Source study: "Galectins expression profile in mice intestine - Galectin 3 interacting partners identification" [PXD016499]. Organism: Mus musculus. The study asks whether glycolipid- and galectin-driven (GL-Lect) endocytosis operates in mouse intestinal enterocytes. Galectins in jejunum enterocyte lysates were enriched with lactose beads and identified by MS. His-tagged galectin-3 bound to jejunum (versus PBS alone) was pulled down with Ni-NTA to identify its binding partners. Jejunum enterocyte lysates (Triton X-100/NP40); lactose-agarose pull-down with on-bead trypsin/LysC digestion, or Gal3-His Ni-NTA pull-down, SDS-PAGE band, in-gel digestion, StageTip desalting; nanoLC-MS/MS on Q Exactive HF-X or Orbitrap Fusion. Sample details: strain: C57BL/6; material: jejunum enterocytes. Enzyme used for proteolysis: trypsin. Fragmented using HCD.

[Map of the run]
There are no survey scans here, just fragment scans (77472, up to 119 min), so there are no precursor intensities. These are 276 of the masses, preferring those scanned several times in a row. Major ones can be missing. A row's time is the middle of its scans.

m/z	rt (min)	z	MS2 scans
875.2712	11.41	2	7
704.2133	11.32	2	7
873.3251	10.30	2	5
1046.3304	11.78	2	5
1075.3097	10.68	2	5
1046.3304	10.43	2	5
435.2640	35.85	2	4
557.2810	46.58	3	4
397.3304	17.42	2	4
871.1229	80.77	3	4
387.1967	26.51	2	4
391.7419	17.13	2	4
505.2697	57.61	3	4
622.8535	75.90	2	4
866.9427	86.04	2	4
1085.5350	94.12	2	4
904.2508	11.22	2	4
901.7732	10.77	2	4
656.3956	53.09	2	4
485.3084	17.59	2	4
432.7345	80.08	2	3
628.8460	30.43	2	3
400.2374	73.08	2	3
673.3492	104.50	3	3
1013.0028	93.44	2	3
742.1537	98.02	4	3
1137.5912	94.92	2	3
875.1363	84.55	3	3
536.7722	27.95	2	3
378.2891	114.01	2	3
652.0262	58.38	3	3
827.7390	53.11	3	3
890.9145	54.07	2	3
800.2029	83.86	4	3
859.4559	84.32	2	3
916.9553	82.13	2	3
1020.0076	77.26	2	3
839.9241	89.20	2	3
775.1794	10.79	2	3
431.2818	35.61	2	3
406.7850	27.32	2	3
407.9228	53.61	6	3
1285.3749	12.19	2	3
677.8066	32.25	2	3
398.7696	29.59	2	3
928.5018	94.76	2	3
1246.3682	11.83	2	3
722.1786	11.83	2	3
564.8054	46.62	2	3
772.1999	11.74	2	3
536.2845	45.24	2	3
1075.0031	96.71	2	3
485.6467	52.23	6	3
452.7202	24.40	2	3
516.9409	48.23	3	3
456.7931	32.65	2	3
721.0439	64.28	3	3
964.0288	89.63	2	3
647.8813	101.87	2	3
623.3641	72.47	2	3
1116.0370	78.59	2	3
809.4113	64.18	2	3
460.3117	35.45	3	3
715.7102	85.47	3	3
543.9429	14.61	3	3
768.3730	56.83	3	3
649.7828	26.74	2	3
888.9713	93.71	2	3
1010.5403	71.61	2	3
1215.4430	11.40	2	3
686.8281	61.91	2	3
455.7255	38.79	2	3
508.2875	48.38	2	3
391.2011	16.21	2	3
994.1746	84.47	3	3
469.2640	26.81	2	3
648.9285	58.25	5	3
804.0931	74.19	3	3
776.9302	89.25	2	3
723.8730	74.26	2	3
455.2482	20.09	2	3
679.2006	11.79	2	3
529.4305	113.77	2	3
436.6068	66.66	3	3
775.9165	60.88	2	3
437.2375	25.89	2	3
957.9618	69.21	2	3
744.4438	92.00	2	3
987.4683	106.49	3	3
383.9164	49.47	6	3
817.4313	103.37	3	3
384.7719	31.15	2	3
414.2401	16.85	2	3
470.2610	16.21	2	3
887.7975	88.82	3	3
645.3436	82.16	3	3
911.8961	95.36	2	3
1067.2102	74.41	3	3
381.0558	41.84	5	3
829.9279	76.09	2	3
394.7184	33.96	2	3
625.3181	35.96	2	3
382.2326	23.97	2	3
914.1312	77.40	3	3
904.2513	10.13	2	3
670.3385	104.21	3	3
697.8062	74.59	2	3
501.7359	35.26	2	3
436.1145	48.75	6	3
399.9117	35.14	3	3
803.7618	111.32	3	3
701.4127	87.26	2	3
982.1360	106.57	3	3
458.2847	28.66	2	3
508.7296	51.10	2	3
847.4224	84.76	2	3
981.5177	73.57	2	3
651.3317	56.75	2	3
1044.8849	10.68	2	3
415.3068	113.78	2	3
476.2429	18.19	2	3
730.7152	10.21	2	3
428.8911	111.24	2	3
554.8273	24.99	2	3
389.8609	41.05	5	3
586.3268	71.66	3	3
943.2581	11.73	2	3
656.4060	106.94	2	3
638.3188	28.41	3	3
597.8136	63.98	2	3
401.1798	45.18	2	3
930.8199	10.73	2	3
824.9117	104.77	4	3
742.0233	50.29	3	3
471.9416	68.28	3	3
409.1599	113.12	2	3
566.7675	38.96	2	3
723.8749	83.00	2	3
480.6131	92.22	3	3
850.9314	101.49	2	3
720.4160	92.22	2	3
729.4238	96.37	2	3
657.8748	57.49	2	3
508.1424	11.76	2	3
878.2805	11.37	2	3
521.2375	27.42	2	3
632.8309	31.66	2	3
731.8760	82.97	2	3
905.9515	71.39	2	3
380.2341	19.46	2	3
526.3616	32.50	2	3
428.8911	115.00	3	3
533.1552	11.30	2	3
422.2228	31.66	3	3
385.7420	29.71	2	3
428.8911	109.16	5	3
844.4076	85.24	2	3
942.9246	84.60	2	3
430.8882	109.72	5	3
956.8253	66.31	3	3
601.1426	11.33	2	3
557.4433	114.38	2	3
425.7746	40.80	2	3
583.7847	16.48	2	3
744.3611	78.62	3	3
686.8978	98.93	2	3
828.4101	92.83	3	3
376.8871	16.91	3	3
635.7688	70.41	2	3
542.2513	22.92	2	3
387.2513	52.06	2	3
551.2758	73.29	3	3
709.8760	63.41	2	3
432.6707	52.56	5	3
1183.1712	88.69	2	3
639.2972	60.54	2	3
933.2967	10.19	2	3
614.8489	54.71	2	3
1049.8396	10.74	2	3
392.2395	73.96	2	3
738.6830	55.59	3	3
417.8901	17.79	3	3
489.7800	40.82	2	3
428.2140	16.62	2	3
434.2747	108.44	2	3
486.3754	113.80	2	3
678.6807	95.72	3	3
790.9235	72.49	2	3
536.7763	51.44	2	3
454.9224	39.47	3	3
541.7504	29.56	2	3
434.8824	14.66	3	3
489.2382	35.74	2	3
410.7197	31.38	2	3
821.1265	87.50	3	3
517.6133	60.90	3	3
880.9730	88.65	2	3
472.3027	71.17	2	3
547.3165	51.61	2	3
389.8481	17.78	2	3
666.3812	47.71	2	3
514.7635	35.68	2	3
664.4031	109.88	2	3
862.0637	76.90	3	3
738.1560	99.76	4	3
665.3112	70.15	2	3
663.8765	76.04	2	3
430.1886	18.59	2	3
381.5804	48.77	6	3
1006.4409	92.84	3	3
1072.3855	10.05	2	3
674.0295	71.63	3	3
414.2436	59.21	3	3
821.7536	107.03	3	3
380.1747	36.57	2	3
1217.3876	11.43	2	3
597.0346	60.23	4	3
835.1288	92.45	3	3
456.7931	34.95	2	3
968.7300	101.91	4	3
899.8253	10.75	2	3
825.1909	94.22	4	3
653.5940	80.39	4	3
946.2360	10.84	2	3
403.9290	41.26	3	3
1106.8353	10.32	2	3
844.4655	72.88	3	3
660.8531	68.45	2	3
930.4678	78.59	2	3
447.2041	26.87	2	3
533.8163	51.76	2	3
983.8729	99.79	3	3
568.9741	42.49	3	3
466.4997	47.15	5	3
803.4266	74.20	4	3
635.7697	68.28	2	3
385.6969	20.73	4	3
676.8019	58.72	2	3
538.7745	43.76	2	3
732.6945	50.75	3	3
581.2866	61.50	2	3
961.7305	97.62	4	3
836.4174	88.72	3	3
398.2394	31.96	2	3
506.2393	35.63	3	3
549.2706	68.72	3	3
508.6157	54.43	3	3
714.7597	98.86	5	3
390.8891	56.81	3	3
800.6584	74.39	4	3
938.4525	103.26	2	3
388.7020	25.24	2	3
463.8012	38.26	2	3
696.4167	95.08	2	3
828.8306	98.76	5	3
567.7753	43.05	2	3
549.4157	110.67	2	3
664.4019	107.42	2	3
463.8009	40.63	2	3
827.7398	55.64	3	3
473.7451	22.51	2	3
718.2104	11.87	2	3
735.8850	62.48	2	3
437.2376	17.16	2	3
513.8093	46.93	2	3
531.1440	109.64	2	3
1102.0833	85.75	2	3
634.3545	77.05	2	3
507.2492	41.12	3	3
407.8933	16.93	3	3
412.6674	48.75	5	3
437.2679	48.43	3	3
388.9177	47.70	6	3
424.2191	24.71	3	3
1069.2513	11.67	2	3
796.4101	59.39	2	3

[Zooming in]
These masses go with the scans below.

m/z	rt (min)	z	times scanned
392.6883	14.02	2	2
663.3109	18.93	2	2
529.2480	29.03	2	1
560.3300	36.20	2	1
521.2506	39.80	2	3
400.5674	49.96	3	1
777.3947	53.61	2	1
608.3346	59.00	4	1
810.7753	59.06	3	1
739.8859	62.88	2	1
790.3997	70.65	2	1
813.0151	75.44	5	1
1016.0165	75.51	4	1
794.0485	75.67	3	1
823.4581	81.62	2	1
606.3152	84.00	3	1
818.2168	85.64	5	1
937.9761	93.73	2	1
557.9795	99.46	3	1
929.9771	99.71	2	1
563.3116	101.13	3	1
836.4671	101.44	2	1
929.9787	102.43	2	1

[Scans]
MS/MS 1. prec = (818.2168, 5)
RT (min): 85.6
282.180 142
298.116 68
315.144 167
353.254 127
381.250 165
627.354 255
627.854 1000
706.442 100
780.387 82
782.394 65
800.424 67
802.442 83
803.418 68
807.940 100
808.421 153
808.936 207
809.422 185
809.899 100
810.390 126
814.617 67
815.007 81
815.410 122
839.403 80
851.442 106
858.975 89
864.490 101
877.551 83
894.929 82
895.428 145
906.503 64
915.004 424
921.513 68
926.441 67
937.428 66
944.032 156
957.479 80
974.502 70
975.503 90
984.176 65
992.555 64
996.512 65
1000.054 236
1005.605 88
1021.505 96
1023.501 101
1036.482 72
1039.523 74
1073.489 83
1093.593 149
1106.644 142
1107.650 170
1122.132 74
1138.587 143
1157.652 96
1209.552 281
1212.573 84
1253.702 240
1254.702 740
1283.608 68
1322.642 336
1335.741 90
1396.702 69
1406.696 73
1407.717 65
Candidate sequences: unidentified

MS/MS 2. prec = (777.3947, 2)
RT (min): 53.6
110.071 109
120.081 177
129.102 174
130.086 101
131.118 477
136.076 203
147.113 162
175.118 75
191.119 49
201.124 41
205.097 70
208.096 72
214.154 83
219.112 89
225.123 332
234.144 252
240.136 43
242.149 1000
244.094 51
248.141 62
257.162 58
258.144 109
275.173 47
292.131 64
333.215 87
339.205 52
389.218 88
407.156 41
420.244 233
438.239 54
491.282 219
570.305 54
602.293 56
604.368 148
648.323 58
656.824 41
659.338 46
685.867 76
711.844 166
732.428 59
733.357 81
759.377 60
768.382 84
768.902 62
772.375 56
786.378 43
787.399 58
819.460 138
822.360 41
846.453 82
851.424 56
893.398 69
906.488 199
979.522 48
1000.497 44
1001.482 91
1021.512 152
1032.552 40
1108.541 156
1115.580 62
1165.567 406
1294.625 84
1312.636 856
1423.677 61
Candidate sequences:
- IQFGSDSSQLASVSK - 0.99
Fragment ions: 120.081 -> F immonium, 129.102 -> y1-H2O, 130.086 -> y1-NH3, 147.113 -> y1, 205.097 -> FG internal, 214.154 -> a2, 225.123 -> b2-NH3, 234.144 -> y2, 240.136 -> ASV-H2O internal, 242.149 -> b2, 258.144 -> ASV internal, 292.131 -> FGS internal, 333.215 -> y3, 389.218 -> b3, 407.156 -> FGSD internal, 420.244 -> y4, 491.282 -> y5, 604.368 -> y6, 656.824 -> y13++, 711.844 -> y14-H2O++, 732.428 -> y7, 768.382 -> prec-H2O++, 819.460 -> y8, 822.360 -> b8, 906.488 -> y9, 1021.512 -> y10, 1108.541 -> y11, 1165.567 -> y12, 1294.625 -> y13-H2O, 1312.636 -> y13, 1423.677 -> y14-NH3

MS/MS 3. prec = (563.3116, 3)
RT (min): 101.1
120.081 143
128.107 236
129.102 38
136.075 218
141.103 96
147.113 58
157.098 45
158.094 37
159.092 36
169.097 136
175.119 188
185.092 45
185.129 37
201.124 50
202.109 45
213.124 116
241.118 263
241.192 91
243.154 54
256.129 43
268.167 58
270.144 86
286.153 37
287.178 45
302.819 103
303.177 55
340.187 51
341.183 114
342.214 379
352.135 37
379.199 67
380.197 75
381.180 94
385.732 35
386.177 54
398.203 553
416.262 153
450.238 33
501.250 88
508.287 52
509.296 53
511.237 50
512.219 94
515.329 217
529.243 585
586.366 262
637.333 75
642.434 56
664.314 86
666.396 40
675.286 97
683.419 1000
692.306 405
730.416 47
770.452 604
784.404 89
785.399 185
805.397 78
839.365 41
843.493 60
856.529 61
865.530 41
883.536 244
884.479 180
Candidate sequences:
- [+42.0106]-INAGMYILSPAVLQR - 0.90
Fragment ions: 128.107 -> a1, 136.075 -> Y immonium, 141.103 -> PA-CO internal, 157.098 -> SP-CO internal, 158.094 -> y1-NH3, 169.097 -> PA internal, 175.119 -> y1, 185.092 -> SP internal, 201.124 -> LS internal, 256.129 -> SPA internal, 268.167 -> PAV internal, 270.144 -> b2, 286.153 -> y2-NH3, 303.177 -> y2, 341.183 -> b3, 342.214 -> y6++, 352.135 -> GMY internal, 380.197 -> b4-H2O, 381.180 -> b4-NH3, 385.732 -> y7++, 398.203 -> b4, 416.262 -> y3, 501.250 -> a5, 511.237 -> b5-H2O, 512.219 -> b5-NH3, 515.329 -> y4, 529.243 -> b5, 586.366 -> y5, 664.314 -> a6, 666.396 -> y6-NH3, 675.286 -> b6-NH3, 683.419 -> y6, 692.306 -> b6, 770.452 -> y7, 805.397 -> b7, 865.530 -> y8-H2O, 883.536 -> y8

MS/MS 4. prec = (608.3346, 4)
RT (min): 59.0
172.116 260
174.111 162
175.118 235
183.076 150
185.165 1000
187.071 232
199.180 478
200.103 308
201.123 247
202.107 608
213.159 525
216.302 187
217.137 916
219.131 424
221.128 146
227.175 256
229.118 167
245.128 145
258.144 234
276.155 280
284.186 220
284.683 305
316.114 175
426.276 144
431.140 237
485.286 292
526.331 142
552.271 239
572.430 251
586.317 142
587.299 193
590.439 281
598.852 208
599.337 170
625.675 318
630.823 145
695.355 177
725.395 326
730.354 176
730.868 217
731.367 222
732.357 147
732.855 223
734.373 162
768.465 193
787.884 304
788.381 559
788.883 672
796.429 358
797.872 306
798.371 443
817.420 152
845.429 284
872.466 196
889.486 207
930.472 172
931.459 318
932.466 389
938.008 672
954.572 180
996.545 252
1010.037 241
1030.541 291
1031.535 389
Candidate sequences:
- LVAQGSPPLKEWQSLAGPHSSKL - 0.90
Fragment ions: 185.165 -> a2, 213.159 -> b2, 625.675 -> y17+++, 725.395 -> y7, 796.429 -> y8, 889.486 -> y16++, 938.008 -> y17++, 996.545 -> y10, 1010.037 -> y19++

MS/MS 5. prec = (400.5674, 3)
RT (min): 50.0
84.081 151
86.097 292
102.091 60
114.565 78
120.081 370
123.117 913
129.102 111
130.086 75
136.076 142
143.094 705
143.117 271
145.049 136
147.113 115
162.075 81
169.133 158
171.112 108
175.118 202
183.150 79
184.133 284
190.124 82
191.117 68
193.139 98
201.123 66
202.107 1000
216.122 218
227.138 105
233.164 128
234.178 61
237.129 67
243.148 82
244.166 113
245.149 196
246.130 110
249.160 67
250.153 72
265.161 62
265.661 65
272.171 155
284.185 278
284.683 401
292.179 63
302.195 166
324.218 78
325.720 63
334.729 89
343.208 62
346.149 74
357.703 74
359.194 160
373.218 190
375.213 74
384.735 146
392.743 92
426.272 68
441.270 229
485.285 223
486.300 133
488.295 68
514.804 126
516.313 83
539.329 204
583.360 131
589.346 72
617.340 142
Candidate sequences:
- AFRLEPLTPR - 0.99
Fragment ions: 86.097 -> L/I immonium, 120.081 -> F immonium, 175.118 -> y1, 191.117 -> a2, 272.171 -> y2, 292.179 -> y5++, 357.703 -> b6++, 373.218 -> y3, 375.213 -> b3, 486.300 -> y4, 488.295 -> b4, 583.360 -> y5, 589.346 -> a5, 617.340 -> b5

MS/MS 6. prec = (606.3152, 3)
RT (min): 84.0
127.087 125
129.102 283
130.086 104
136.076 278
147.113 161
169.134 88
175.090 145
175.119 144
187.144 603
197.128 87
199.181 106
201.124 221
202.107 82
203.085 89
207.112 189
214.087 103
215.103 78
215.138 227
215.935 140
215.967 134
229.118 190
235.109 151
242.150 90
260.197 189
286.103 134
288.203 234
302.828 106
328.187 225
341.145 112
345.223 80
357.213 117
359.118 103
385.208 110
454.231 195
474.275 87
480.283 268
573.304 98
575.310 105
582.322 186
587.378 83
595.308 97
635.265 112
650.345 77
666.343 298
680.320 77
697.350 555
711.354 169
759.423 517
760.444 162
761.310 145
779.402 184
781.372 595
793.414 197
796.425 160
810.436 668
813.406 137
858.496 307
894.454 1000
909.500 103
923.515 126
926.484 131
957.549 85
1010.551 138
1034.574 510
Candidate sequences:
- MSINAEDVVVGDLVEVK - 0.90
Fragment ions: 129.102 -> y1-H2O, 130.086 -> y1-NH3, 147.113 -> y1, 357.213 -> y3-H2O, 587.378 -> y5, 759.423 -> y7, 761.310 -> b7, 858.496 -> y8, 957.549 -> y9

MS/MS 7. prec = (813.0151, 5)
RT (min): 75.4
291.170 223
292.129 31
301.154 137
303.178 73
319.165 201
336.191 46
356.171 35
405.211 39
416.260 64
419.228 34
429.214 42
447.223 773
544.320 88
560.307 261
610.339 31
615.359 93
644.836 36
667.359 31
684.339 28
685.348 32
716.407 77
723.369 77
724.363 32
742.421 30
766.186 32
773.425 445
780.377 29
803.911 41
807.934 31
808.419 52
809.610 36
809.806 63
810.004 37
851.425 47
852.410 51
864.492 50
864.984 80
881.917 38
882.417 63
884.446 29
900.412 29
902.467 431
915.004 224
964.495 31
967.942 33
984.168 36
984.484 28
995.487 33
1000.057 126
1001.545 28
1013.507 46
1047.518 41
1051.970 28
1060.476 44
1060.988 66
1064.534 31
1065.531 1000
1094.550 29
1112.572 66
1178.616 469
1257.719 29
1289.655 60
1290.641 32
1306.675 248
Candidate sequences:
- FAHTNIESLVKEYDDNGEGITIFRPLHLANKFEDK - 0.90
Fragment ions: 356.171 -> b3, 610.339 -> y15+++, 684.339 -> b6, 685.348 -> b12++, 780.377 -> y6, 807.934 -> y13++, 809.610 -> prec-NH3^5, 809.806 -> prec-NH3^5 iso1, 810.004 -> prec-NH3^5 iso2, 851.425 -> y7, 864.492 -> y14++, 881.917 -> b15++, 882.417 -> b8-H2O, 900.412 -> b8, 915.004 -> y15++, 964.495 -> y8, 995.487 -> b9-H2O, 1000.057 -> y17++, 1013.507 -> b9, 1051.970 -> b19-NH3++, 1060.476 -> b19++, 1094.550 -> b29+++, 1112.572 -> b10

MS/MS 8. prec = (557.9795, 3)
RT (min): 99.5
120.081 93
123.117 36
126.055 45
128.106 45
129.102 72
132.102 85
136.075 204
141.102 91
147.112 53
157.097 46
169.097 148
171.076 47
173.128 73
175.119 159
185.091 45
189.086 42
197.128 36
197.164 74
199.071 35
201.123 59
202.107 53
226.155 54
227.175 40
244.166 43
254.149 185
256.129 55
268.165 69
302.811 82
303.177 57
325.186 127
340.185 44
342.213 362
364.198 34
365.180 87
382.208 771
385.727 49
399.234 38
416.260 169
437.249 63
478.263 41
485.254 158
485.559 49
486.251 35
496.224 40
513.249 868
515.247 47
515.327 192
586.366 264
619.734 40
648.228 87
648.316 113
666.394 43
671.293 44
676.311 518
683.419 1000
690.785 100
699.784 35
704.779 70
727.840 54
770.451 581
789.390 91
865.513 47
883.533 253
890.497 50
Against scan 3, the neutral mass is about 16.00 Da lighter. The peaks in common include scan 3's y3, y4, y5, y6, y6++, y7, y7++ and y8. Shifted by that mass: scan 3's b2 to 254.149, b3 to 325.186, b4 to 382.208, b5 to 513.249, b6 to 676.311.
Candidate sequences:
- [+26.0157]-INAGMYILSPAVLQR - 0.90
Fragment ions: 136.075 -> Y immonium, 141.102 -> PA-CO internal, 157.097 -> SP-CO internal, 169.097 -> PA internal, 173.128 -> LS-CO internal, 175.119 -> y1, 185.091 -> SP internal, 201.123 -> LS internal, 226.155 -> a2, 227.175 -> IL internal, 254.149 -> b2, 256.129 -> SPA internal, 268.165 -> PAV internal, 303.177 -> y2, 325.186 -> b3, 342.213 -> y6++, 364.198 -> b4-H2O, 365.180 -> b4-NH3, 382.208 -> b4, 385.727 -> y7++, 399.234 -> y3-NH3, 416.260 -> y3, 485.254 -> a5, 496.224 -> b5-NH3, 513.249 -> b5, 515.327 -> y4, 586.366 -> y5, 648.316 -> a6, 666.394 -> y6-NH3, 676.311 -> b6, 683.419 -> y6, 770.451 -> y7, 789.390 -> b7, 883.533 -> y8

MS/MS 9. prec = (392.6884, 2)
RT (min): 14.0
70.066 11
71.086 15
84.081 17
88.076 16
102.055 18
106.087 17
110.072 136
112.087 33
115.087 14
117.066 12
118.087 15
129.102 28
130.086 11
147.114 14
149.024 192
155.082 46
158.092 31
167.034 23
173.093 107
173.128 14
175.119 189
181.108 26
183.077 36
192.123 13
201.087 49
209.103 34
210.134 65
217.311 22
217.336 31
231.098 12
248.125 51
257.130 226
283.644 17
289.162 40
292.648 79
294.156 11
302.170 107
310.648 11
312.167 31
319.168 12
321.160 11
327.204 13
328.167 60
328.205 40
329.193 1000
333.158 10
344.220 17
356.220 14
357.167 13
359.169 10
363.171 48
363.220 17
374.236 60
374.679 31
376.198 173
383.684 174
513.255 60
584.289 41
Candidate sequences:
- EAAHSNR - 0.99
Fragment ions: 102.055 -> a1, 110.072 -> H immonium, 112.087 -> R-NH3 immonium, 158.092 -> y1-NH3, 173.093 -> a2, 175.119 -> y1, 181.108 -> AH-CO internal, 183.077 -> b2-H2O, 201.087 -> b2, 209.103 -> AH internal, 248.125 -> y4-H2O++, 257.130 -> y4++, 283.644 -> y5-H2O++, 289.162 -> y2, 292.648 -> y5++, 328.167 -> y6++, 359.169 -> y3-NH3, 376.198 -> y3, 383.684 -> prec-H2O++, 513.255 -> y4, 584.289 -> y5

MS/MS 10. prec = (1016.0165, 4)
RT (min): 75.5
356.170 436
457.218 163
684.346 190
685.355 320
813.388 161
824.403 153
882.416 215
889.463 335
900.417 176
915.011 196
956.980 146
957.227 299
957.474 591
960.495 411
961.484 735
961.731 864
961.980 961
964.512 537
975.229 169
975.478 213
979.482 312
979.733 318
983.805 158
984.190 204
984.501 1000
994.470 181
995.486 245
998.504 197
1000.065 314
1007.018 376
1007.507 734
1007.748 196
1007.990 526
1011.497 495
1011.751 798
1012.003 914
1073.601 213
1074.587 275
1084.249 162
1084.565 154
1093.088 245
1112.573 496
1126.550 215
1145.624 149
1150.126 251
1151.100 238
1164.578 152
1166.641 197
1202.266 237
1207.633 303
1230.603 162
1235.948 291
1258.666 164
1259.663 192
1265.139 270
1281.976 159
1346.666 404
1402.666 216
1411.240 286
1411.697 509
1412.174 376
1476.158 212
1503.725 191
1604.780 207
The same neutral mass as scan 7, in a different charge state and at about the same time. Recurring here: that scan's b3, b6, b8, b10, b12++, y8, y15++ and y17++.
Candidate sequences:
- FAHTNIESLVKEYDDNGEGITIFRPLHLANKFEDK - 0.90
Fragment ions: 356.170 -> b3, 457.218 -> b4, 684.346 -> b6, 685.355 -> b12++, 813.388 -> b7, 824.403 -> b14++, 882.416 -> b8-H2O, 900.417 -> b8, 915.011 -> y15++, 961.484 -> y33++++, 961.731 -> y33++++ iso1, 961.980 -> y33++++ iso2, 964.512 -> y8, 995.486 -> b9-H2O, 1000.065 -> y17++, 1011.497 -> prec-H2O++++, 1011.751 -> prec-NH3++++, 1012.003 -> prec-NH3++++ iso1, 1084.565 -> y19-NH3++, 1093.088 -> y19++, 1112.573 -> b10, 1126.550 -> y29+++, 1150.126 -> y20++, 1202.266 -> y31+++, 1207.633 -> y21++, 1235.948 -> y32+++, 1265.139 -> y22++, 1346.666 -> y23++, 1402.666 -> y24-NH3++

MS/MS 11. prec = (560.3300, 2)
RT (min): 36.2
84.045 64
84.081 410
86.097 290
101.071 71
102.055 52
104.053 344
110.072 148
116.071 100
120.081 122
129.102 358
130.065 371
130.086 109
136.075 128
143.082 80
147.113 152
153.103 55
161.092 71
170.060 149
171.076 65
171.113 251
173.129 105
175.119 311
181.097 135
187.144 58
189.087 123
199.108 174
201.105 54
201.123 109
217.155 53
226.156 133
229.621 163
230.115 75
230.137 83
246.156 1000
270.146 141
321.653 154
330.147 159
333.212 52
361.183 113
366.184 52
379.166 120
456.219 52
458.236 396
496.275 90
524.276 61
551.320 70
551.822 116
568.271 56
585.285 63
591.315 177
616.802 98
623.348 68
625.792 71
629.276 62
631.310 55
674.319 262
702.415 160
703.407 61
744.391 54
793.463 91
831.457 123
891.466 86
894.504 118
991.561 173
Candidate sequences:
- KPTGLVTFTR - 0.99
Fragment ions: 84.081 -> K-NH3 immonium, 86.097 -> L/I immonium, 120.081 -> F immonium, 175.119 -> y1, 226.156 -> b2, 496.275 -> y9++, 524.276 -> y4, 551.320 -> prec-H2O++, 551.822 -> prec-NH3++, 623.348 -> y5, 793.463 -> y7, 894.504 -> y8, 991.561 -> y9

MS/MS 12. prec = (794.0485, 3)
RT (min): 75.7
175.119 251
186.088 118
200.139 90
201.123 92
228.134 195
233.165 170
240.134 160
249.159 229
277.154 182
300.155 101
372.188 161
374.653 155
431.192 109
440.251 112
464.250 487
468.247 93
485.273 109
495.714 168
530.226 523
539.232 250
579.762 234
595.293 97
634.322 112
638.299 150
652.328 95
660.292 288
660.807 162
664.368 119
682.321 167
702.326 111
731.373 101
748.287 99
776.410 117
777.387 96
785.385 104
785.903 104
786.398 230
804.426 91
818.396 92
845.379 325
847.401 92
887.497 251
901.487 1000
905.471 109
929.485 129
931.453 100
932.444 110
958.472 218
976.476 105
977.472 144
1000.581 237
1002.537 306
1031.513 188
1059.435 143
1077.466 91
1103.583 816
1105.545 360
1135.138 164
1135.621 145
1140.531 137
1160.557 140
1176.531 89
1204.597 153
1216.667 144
Candidate sequences:
- HTHEGDALESVVFIYSMPGYK - 0.99
Fragment ions: 300.155 -> DAL internal, 374.653 -> b7++, 431.192 -> b8++, 464.250 -> y4, 495.714 -> b9++, 530.226 -> b10-H2O++, 539.232 -> b10++, 579.762 -> b11-H2O++, 595.293 -> y5, 638.299 -> b12++, 652.328 -> y11++, 682.321 -> y6, 748.287 -> b7, 845.379 -> y7, 958.472 -> y8, 1059.435 -> b10-H2O, 1077.466 -> b10, 1105.545 -> y9, 1176.531 -> b11, 1204.597 -> y10

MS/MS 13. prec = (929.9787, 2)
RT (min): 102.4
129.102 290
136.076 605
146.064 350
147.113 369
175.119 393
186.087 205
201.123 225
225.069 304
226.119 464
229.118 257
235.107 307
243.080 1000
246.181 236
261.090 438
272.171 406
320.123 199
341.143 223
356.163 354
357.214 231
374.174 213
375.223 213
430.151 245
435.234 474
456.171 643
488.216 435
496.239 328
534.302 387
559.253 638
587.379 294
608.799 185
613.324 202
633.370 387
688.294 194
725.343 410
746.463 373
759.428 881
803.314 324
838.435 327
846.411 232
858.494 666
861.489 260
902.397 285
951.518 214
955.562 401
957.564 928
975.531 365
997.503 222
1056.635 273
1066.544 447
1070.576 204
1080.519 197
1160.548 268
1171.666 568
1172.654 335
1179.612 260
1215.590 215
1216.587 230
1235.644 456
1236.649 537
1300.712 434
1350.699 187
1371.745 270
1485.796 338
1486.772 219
Compared with scan 6, the neutral mass is about 42.02 Da heavier. Recurring here: scan 6's y1, y5, y7, y8 and y9. Moved by the same mass: that scan's b7 to 803.314.
Candidate sequences:
- [+26.0157]-M[+15.9949]SINAEDVVVGDLVEVK - 0.85
- another sequence or form - 0.15
Fragment ions: 129.102 -> y1-H2O, 146.064 -> a1, 147.113 -> y1, 186.087 -> NA internal, 201.123 -> SI internal, 229.118 -> DL internal, 243.080 -> b2-H2O, 246.181 -> y2, 261.090 -> b2, 356.163 -> b3-H2O, 357.214 -> y3-H2O, 374.174 -> b3, 375.223 -> y3, 488.216 -> b4, 559.253 -> b5, 587.379 -> y5, 688.294 -> b6, 759.428 -> y7, 803.314 -> b7, 858.494 -> y8, 902.397 -> b8, 957.564 -> y9, 1056.635 -> y10, 1171.666 -> y11, 1300.712 -> y12, 1371.745 -> y13, 1485.796 -> y14

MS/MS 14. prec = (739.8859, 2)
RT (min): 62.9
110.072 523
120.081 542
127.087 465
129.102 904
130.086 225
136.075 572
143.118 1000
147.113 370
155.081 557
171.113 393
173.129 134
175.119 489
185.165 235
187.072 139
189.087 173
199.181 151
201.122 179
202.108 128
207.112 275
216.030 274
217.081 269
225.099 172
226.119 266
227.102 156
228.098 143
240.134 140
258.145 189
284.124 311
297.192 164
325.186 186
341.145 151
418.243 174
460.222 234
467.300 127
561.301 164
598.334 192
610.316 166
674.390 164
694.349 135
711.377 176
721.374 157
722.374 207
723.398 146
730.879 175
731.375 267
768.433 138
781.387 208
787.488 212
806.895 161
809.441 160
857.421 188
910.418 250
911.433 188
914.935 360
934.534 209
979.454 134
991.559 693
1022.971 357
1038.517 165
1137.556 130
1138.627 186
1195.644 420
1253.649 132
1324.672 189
Candidate sequences:
- GPEGFGFLLREEK - 0.99
Fragment ions: 120.081 -> F immonium, 127.087 -> a2, 129.102 -> y1-H2O, 130.086 -> y1-NH3, 147.113 -> y1, 155.081 -> b2, 258.145 -> y2-H2O, 284.124 -> b3, 341.145 -> b4, 561.301 -> y4, 598.334 -> y10++, 674.390 -> y5, 711.377 -> y12++, 730.879 -> prec-H2O++, 731.375 -> prec-NH3++, 934.534 -> y7, 991.559 -> y8, 1138.627 -> y9, 1195.644 -> y10, 1324.672 -> y11
Looks chimeric with: GLSEDTTEETLKESFEGSVR, charge 3, m/z 738.68; its peaks: 171.113 -> b2, 175.119 -> y1, 418.243 -> y4, 694.349 -> y6, 781.387 -> y7, 1038.517 -> y9

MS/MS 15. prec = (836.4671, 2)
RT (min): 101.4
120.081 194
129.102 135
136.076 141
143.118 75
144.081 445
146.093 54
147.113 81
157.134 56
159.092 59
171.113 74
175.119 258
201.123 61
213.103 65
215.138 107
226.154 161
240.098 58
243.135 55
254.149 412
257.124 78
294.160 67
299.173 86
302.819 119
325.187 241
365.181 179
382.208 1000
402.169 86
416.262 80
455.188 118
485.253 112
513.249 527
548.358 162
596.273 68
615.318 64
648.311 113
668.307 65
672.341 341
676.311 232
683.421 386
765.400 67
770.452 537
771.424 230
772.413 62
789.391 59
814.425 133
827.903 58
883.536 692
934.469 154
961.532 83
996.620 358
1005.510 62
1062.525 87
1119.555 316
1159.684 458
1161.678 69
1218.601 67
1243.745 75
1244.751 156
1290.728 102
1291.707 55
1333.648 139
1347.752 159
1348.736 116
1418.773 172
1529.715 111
Same neutral mass as scan 8, in a different charge state, but 2 min later. The peaks in common include scan 8's b5, b6, b7, y1, y3, y6, y7 and y8.
Candidate sequences:
- [+26.0157]-INAGMYILSPAVLQR - 0.90
Fragment ions: 136.076 -> Y immonium, 143.118 -> AV-CO internal, 171.113 -> AV internal, 175.119 -> y1, 201.123 -> LS internal, 226.154 -> a2, 254.149 -> b2, 325.187 -> b3, 365.181 -> b4-NH3, 382.208 -> b4, 416.262 -> y3, 485.253 -> a5, 513.249 -> b5, 676.311 -> b6, 683.421 -> y6, 770.452 -> y7, 789.391 -> b7, 883.536 -> y8, 996.620 -> y9, 1159.684 -> y10, 1290.728 -> y11, 1347.752 -> y12, 1418.773 -> y13

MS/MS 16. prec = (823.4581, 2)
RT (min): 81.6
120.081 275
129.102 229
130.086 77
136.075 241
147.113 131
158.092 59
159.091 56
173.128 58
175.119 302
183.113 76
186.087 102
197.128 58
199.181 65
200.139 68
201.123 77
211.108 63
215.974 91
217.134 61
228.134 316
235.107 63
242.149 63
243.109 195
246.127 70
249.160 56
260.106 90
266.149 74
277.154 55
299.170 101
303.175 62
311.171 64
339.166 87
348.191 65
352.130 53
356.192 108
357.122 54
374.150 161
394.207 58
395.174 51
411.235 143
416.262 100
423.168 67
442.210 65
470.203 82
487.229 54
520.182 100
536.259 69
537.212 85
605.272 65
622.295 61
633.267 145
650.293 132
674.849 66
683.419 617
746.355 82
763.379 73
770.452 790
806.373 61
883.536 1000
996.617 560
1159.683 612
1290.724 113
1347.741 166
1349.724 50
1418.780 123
Relative to scan 8, the neutral mass is about 26.02 Da lighter. Shared peaks include scan 8's y1, y2, y3, y6, y7 and y8. Moved by the same mass: that scan's b2 to 228.134, b3 to 299.170, b4 to 356.192, b5 to 487.229, b6 to 650.293.
Candidate sequences:
- INAGMYILSPAVLQR - 0.98
Fragment ions: 136.075 -> Y immonium, 158.092 -> y1-NH3, 173.128 -> LS-CO internal, 175.119 -> y1, 183.113 -> LS-H2O internal, 186.087 -> NA internal, 200.139 -> a2, 201.123 -> LS internal, 211.108 -> b2-NH3, 228.134 -> b2, 242.149 -> LQ internal, 243.109 -> NAG internal, 249.160 -> YI-CO internal, 260.106 -> AGM internal, 277.154 -> YI internal, 299.170 -> b3, 303.175 -> y2, 339.166 -> b4-NH3, 352.130 -> GMY internal, 356.192 -> b4, 374.150 -> NAGM internal, 416.262 -> y3, 423.168 -> AGMY internal, 470.203 -> b5-NH3, 487.229 -> b5, 633.267 -> b6-NH3, 650.293 -> b6, 683.419 -> y6, 746.355 -> b7-NH3, 763.379 -> b7, 770.452 -> y7, 883.536 -> y8, 996.617 -> y9, 1159.683 -> y10, 1290.724 -> y11, 1347.741 -> y12, 1418.780 -> y13

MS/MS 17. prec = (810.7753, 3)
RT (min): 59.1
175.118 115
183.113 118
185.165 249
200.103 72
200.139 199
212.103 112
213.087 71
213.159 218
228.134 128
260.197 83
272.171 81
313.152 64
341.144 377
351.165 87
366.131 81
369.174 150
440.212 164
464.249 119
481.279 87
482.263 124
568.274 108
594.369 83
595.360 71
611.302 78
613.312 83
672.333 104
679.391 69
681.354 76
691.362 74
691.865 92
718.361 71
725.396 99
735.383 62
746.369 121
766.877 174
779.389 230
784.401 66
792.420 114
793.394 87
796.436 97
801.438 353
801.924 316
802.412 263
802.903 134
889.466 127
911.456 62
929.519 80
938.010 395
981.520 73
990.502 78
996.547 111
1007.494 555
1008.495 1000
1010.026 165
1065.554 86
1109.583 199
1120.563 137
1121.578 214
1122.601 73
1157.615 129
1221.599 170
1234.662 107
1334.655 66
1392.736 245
Same neutral mass as scan 4, at another charge and at about the same time. Recurring here: scan 4's b2, y7, y8, y10, y16++, y17++ and y19++.
Candidate sequences:
- LVAQGSPPLKEWQSLAGPHSSKL - 0.90
Fragment ions: 185.165 -> a2, 213.159 -> b2, 260.197 -> y2, 725.396 -> y7, 784.401 -> y14++, 796.436 -> y8, 889.466 -> y16++, 938.010 -> y17++, 981.520 -> y18++, 990.502 -> b19-NH3++, 996.547 -> y10, 1010.026 -> y19++, 1065.554 -> y20-NH3++, 1109.583 -> y21++

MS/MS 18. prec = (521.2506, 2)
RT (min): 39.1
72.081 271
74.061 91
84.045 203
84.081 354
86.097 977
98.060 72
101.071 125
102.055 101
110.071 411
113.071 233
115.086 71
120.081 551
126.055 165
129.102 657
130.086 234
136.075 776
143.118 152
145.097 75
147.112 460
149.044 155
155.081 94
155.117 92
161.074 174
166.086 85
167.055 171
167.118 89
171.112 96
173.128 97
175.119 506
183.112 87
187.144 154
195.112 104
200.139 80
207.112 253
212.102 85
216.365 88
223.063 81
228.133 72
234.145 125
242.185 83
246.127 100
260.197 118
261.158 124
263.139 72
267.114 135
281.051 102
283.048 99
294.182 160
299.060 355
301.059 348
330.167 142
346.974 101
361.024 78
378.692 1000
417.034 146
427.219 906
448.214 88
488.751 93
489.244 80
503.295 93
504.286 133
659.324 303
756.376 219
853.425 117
Candidate sequences:
- GMPPPSNWR - 0.95
Fragment ions: 161.074 -> a2, 175.119 -> y1, 330.167 -> y5++, 378.692 -> y6++, 427.219 -> y7++, 659.324 -> y5, 756.376 -> y6, 853.425 -> y7

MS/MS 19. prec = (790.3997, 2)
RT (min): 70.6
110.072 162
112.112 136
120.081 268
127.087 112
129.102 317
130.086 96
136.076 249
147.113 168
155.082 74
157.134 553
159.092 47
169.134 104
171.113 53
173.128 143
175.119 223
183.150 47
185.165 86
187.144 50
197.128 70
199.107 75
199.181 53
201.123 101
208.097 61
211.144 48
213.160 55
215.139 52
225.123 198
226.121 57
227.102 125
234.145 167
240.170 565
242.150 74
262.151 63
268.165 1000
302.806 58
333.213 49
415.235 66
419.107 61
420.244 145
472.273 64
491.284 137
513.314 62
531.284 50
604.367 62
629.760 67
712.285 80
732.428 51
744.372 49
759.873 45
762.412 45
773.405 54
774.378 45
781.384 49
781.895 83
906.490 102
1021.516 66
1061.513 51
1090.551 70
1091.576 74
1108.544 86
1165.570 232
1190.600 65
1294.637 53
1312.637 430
Against scan 2, the neutral mass is about 26.01 Da heavier. The peaks in common include that scan's y5, y6, y7, y9, y10, y11, y12 and y13. Shifted by that mass: that scan's b2 to 268.165, b3 to 415.235.
Candidate sequences:
- [+26.0157]-IQFGSDSSQLASVSK - 0.80
- another sequence or form - 0.20
Fragment ions: 112.112 -> a1, 120.081 -> F immonium, 129.102 -> y1-H2O, 130.086 -> y1-NH3, 147.113 -> y1, 234.145 -> y2, 240.170 -> a2, 242.150 -> QL internal, 268.165 -> b2, 333.213 -> y3, 415.235 -> b3, 420.244 -> y4, 491.284 -> y5, 604.367 -> y6, 732.428 -> y7, 781.895 -> prec-NH3++, 906.490 -> y9, 1021.516 -> y10, 1108.544 -> y11, 1165.570 -> y12, 1294.637 -> y13-H2O, 1312.637 -> y13

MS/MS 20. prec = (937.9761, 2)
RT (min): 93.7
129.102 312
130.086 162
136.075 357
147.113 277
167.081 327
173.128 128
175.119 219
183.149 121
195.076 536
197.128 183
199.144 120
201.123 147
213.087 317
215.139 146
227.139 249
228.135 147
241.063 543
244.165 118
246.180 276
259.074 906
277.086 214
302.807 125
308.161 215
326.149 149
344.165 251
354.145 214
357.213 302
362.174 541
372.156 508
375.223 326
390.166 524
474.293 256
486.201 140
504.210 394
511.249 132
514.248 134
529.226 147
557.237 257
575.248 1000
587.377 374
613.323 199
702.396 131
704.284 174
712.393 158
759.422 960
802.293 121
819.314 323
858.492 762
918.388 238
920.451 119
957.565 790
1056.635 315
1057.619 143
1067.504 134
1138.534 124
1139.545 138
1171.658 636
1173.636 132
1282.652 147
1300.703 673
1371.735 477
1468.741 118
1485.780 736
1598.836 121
Against scan 13, the neutral mass is about 15.99 Da heavier. Shared peaks include that scan's y7, y8, y9, y10, y11, y12, y13 and y14. Moved by the same mass: scan 13's b2 to 277.086, b3 to 390.166, b4 to 504.210, b5 to 575.248, b6 to 704.284.
Candidate sequences:
- [+42.0106]-M[+15.9949]SINAEDVVVGDLVEVK - 0.70
- another sequence or form - 0.30
Fragment ions: 129.102 -> y1-H2O, 130.086 -> y1-NH3, 147.113 -> y1, 173.128 -> SI-CO internal, 199.144 -> VV internal, 201.123 -> SI internal, 213.087 -> b2-CH4SO, 228.135 -> IN internal, 246.180 -> y2, 259.074 -> b2-H2O, 277.086 -> b2, 357.213 -> y3-H2O, 362.174 -> a3, 372.156 -> b3-H2O, 375.223 -> y3, 390.166 -> b3, 474.293 -> y4, 486.201 -> b4-H2O, 504.210 -> b4, 511.249 -> b5-CH4SO, 557.237 -> b5-H2O, 575.248 -> b5, 587.377 -> y5, 702.396 -> y6, 704.284 -> b6, 759.422 -> y7, 802.293 -> b7-NH3, 819.314 -> b7, 858.492 -> y8, 918.388 -> b8, 957.565 -> y9, 1056.635 -> y10, 1171.658 -> y11, 1300.703 -> y12, 1371.735 -> y13, 1468.741 -> y14-NH3, 1485.780 -> y14

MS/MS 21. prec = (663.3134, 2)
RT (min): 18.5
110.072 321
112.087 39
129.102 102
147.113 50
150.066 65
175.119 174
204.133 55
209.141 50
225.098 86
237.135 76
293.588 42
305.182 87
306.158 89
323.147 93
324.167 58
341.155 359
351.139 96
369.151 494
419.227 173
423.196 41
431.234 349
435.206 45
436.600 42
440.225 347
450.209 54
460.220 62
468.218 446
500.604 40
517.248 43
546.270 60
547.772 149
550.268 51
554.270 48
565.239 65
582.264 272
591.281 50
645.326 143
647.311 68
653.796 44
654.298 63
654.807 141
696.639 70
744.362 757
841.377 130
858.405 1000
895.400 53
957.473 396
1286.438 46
Candidate sequences:
- GSSHVNPTDANAR - 0.99
Fragment ions: 110.072 -> H immonium, 112.087 -> R-NH3 immonium, 175.119 -> y1, 209.141 -> HV-CO internal, 225.098 -> SH internal, 237.135 -> HV internal, 306.158 -> SHV-H2O internal, 324.167 -> SHV internal, 341.155 -> a4, 351.139 -> b4-H2O, 369.151 -> b4, 431.234 -> y4, 440.225 -> a5, 450.209 -> b5-H2O, 468.218 -> b5, 546.270 -> y5, 547.772 -> y10++, 554.270 -> a6, 565.239 -> b6-NH3, 582.264 -> b6, 591.281 -> y11++, 647.311 -> y6, 654.298 -> prec-H2O++, 654.807 -> prec-NH3++, 744.362 -> y7, 841.377 -> y8-NH3, 858.405 -> y8, 895.400 -> b9, 957.473 -> y9

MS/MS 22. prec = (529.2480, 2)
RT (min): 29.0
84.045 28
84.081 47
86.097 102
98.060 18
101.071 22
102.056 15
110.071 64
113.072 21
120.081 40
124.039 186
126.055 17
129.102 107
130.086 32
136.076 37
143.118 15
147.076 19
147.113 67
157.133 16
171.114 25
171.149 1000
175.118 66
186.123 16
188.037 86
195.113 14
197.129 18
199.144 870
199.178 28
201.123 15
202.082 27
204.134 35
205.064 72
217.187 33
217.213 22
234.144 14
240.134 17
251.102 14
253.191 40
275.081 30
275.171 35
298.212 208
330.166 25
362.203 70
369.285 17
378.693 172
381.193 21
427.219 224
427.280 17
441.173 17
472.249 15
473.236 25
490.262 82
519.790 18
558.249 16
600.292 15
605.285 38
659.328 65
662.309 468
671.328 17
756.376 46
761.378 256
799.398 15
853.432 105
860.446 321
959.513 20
Compared with scan 18, the neutral mass is about 15.99 Da heavier. Shared peaks include that scan's y1, y5, y5++, y6, y6++, y7 and y7++.
Candidate sequences:
- GM[+15.9949]PPPSNWR - 0.90
Fragment ions: 175.118 -> y1, 205.064 -> b2, 330.166 -> y5++, 378.693 -> y6++, 427.219 -> y7++, 659.328 -> y5, 756.376 -> y6, 853.432 -> y7
Looks chimeric with: VVVVGDQSAGK, charge 2, m/z 529.80; its peaks: 147.113 -> y1, 199.144 -> b2, 204.134 -> y2, 275.171 -> y3, 298.212 -> b3, 362.203 -> y4, 490.262 -> y5, 605.285 -> y6, 662.309 -> y7, 761.378 -> y8, 860.446 -> y9, 959.513 -> y10

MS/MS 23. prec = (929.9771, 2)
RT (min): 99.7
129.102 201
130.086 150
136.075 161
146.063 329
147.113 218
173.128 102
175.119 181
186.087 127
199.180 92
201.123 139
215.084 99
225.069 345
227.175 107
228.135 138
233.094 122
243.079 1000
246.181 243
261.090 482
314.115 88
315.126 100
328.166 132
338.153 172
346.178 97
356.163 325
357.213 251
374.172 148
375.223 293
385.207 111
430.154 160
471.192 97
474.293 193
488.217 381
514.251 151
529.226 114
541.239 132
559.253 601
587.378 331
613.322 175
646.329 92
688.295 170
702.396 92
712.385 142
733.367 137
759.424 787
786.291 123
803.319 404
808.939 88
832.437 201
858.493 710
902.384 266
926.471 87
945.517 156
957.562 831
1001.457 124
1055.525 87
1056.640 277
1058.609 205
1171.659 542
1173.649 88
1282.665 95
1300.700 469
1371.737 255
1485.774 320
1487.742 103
Against scan 6, the neutral mass is about 42.02 Da heavier. Recurring here: that scan's y1, y5, y7, y8 and y9. Shifted by that mass: that scan's b7 to 803.319.
Candidate sequences:
- [+42.0106]-MSINAEDVVVGDLVEVK - 0.70
- another sequence or form - 0.30
Fragment ions: 129.102 -> y1-H2O, 130.086 -> y1-NH3, 146.063 -> a1, 147.113 -> y1, 173.128 -> SI-CO internal, 186.087 -> NA internal, 201.123 -> SI internal, 228.135 -> IN internal, 233.094 -> a2, 243.079 -> b2-H2O, 246.181 -> y2, 261.090 -> b2, 346.178 -> a3, 356.163 -> b3-H2O, 357.213 -> y3-H2O, 374.172 -> b3, 375.223 -> y3, 385.207 -> VGDL internal, 430.154 -> NAED internal, 471.192 -> b4-NH3, 474.293 -> y4, 488.217 -> b4, 541.239 -> b5-H2O, 559.253 -> b5, 587.378 -> y5, 688.295 -> b6, 702.396 -> y6, 759.424 -> y7, 786.291 -> b7-NH3, 803.319 -> b7, 858.493 -> y8, 902.384 -> b8, 957.562 -> y9, 1001.457 -> b9, 1056.640 -> y10, 1171.659 -> y11, 1300.700 -> y12, 1371.737 -> y13, 1485.774 -> y14

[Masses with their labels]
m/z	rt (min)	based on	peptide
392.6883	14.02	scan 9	EAAHSNR
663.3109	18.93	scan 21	GSSHVNPTDANAR
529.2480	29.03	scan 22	GM[+15.9949]PPPSNWR
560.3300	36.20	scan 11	KPTGLVTFTR
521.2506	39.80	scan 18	GMPPPSNWR
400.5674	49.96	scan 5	AFRLEPLTPR
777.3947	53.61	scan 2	IQFGSDSSQLASVSK
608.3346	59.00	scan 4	LVAQGSPPLKEWQSLAGPHSSKL
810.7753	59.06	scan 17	LVAQGSPPLKEWQSLAGPHSSKL
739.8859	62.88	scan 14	GPEGFGFLLREEK
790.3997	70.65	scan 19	[+26.0157]-IQFGSDSSQLASVSK (uncertain)
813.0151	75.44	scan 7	FAHTNIESLVKEYDDNGEGITIFRPLHLANKFEDK
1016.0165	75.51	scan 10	FAHTNIESLVKEYDDNGEGITIFRPLHLANKFEDK
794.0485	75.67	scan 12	HTHEGDALESVVFIYSMPGYK
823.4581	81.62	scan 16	INAGMYILSPAVLQR
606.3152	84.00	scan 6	MSINAEDVVVGDLVEVK
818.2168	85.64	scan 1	unassigned
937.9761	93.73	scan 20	[+42.0106]-M[+15.9949]SINAEDVVVGDLVEVK (uncertain)
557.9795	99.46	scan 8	[+26.0157]-INAGMYILSPAVLQR
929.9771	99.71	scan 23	[+42.0106]-MSINAEDVVVGDLVEVK (uncertain)
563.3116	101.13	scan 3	[+42.0106]-INAGMYILSPAVLQR
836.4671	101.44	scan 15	[+26.0157]-INAGMYILSPAVLQR
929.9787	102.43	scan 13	[+26.0157]-M[+15.9949]SINAEDVVVGDLVEVK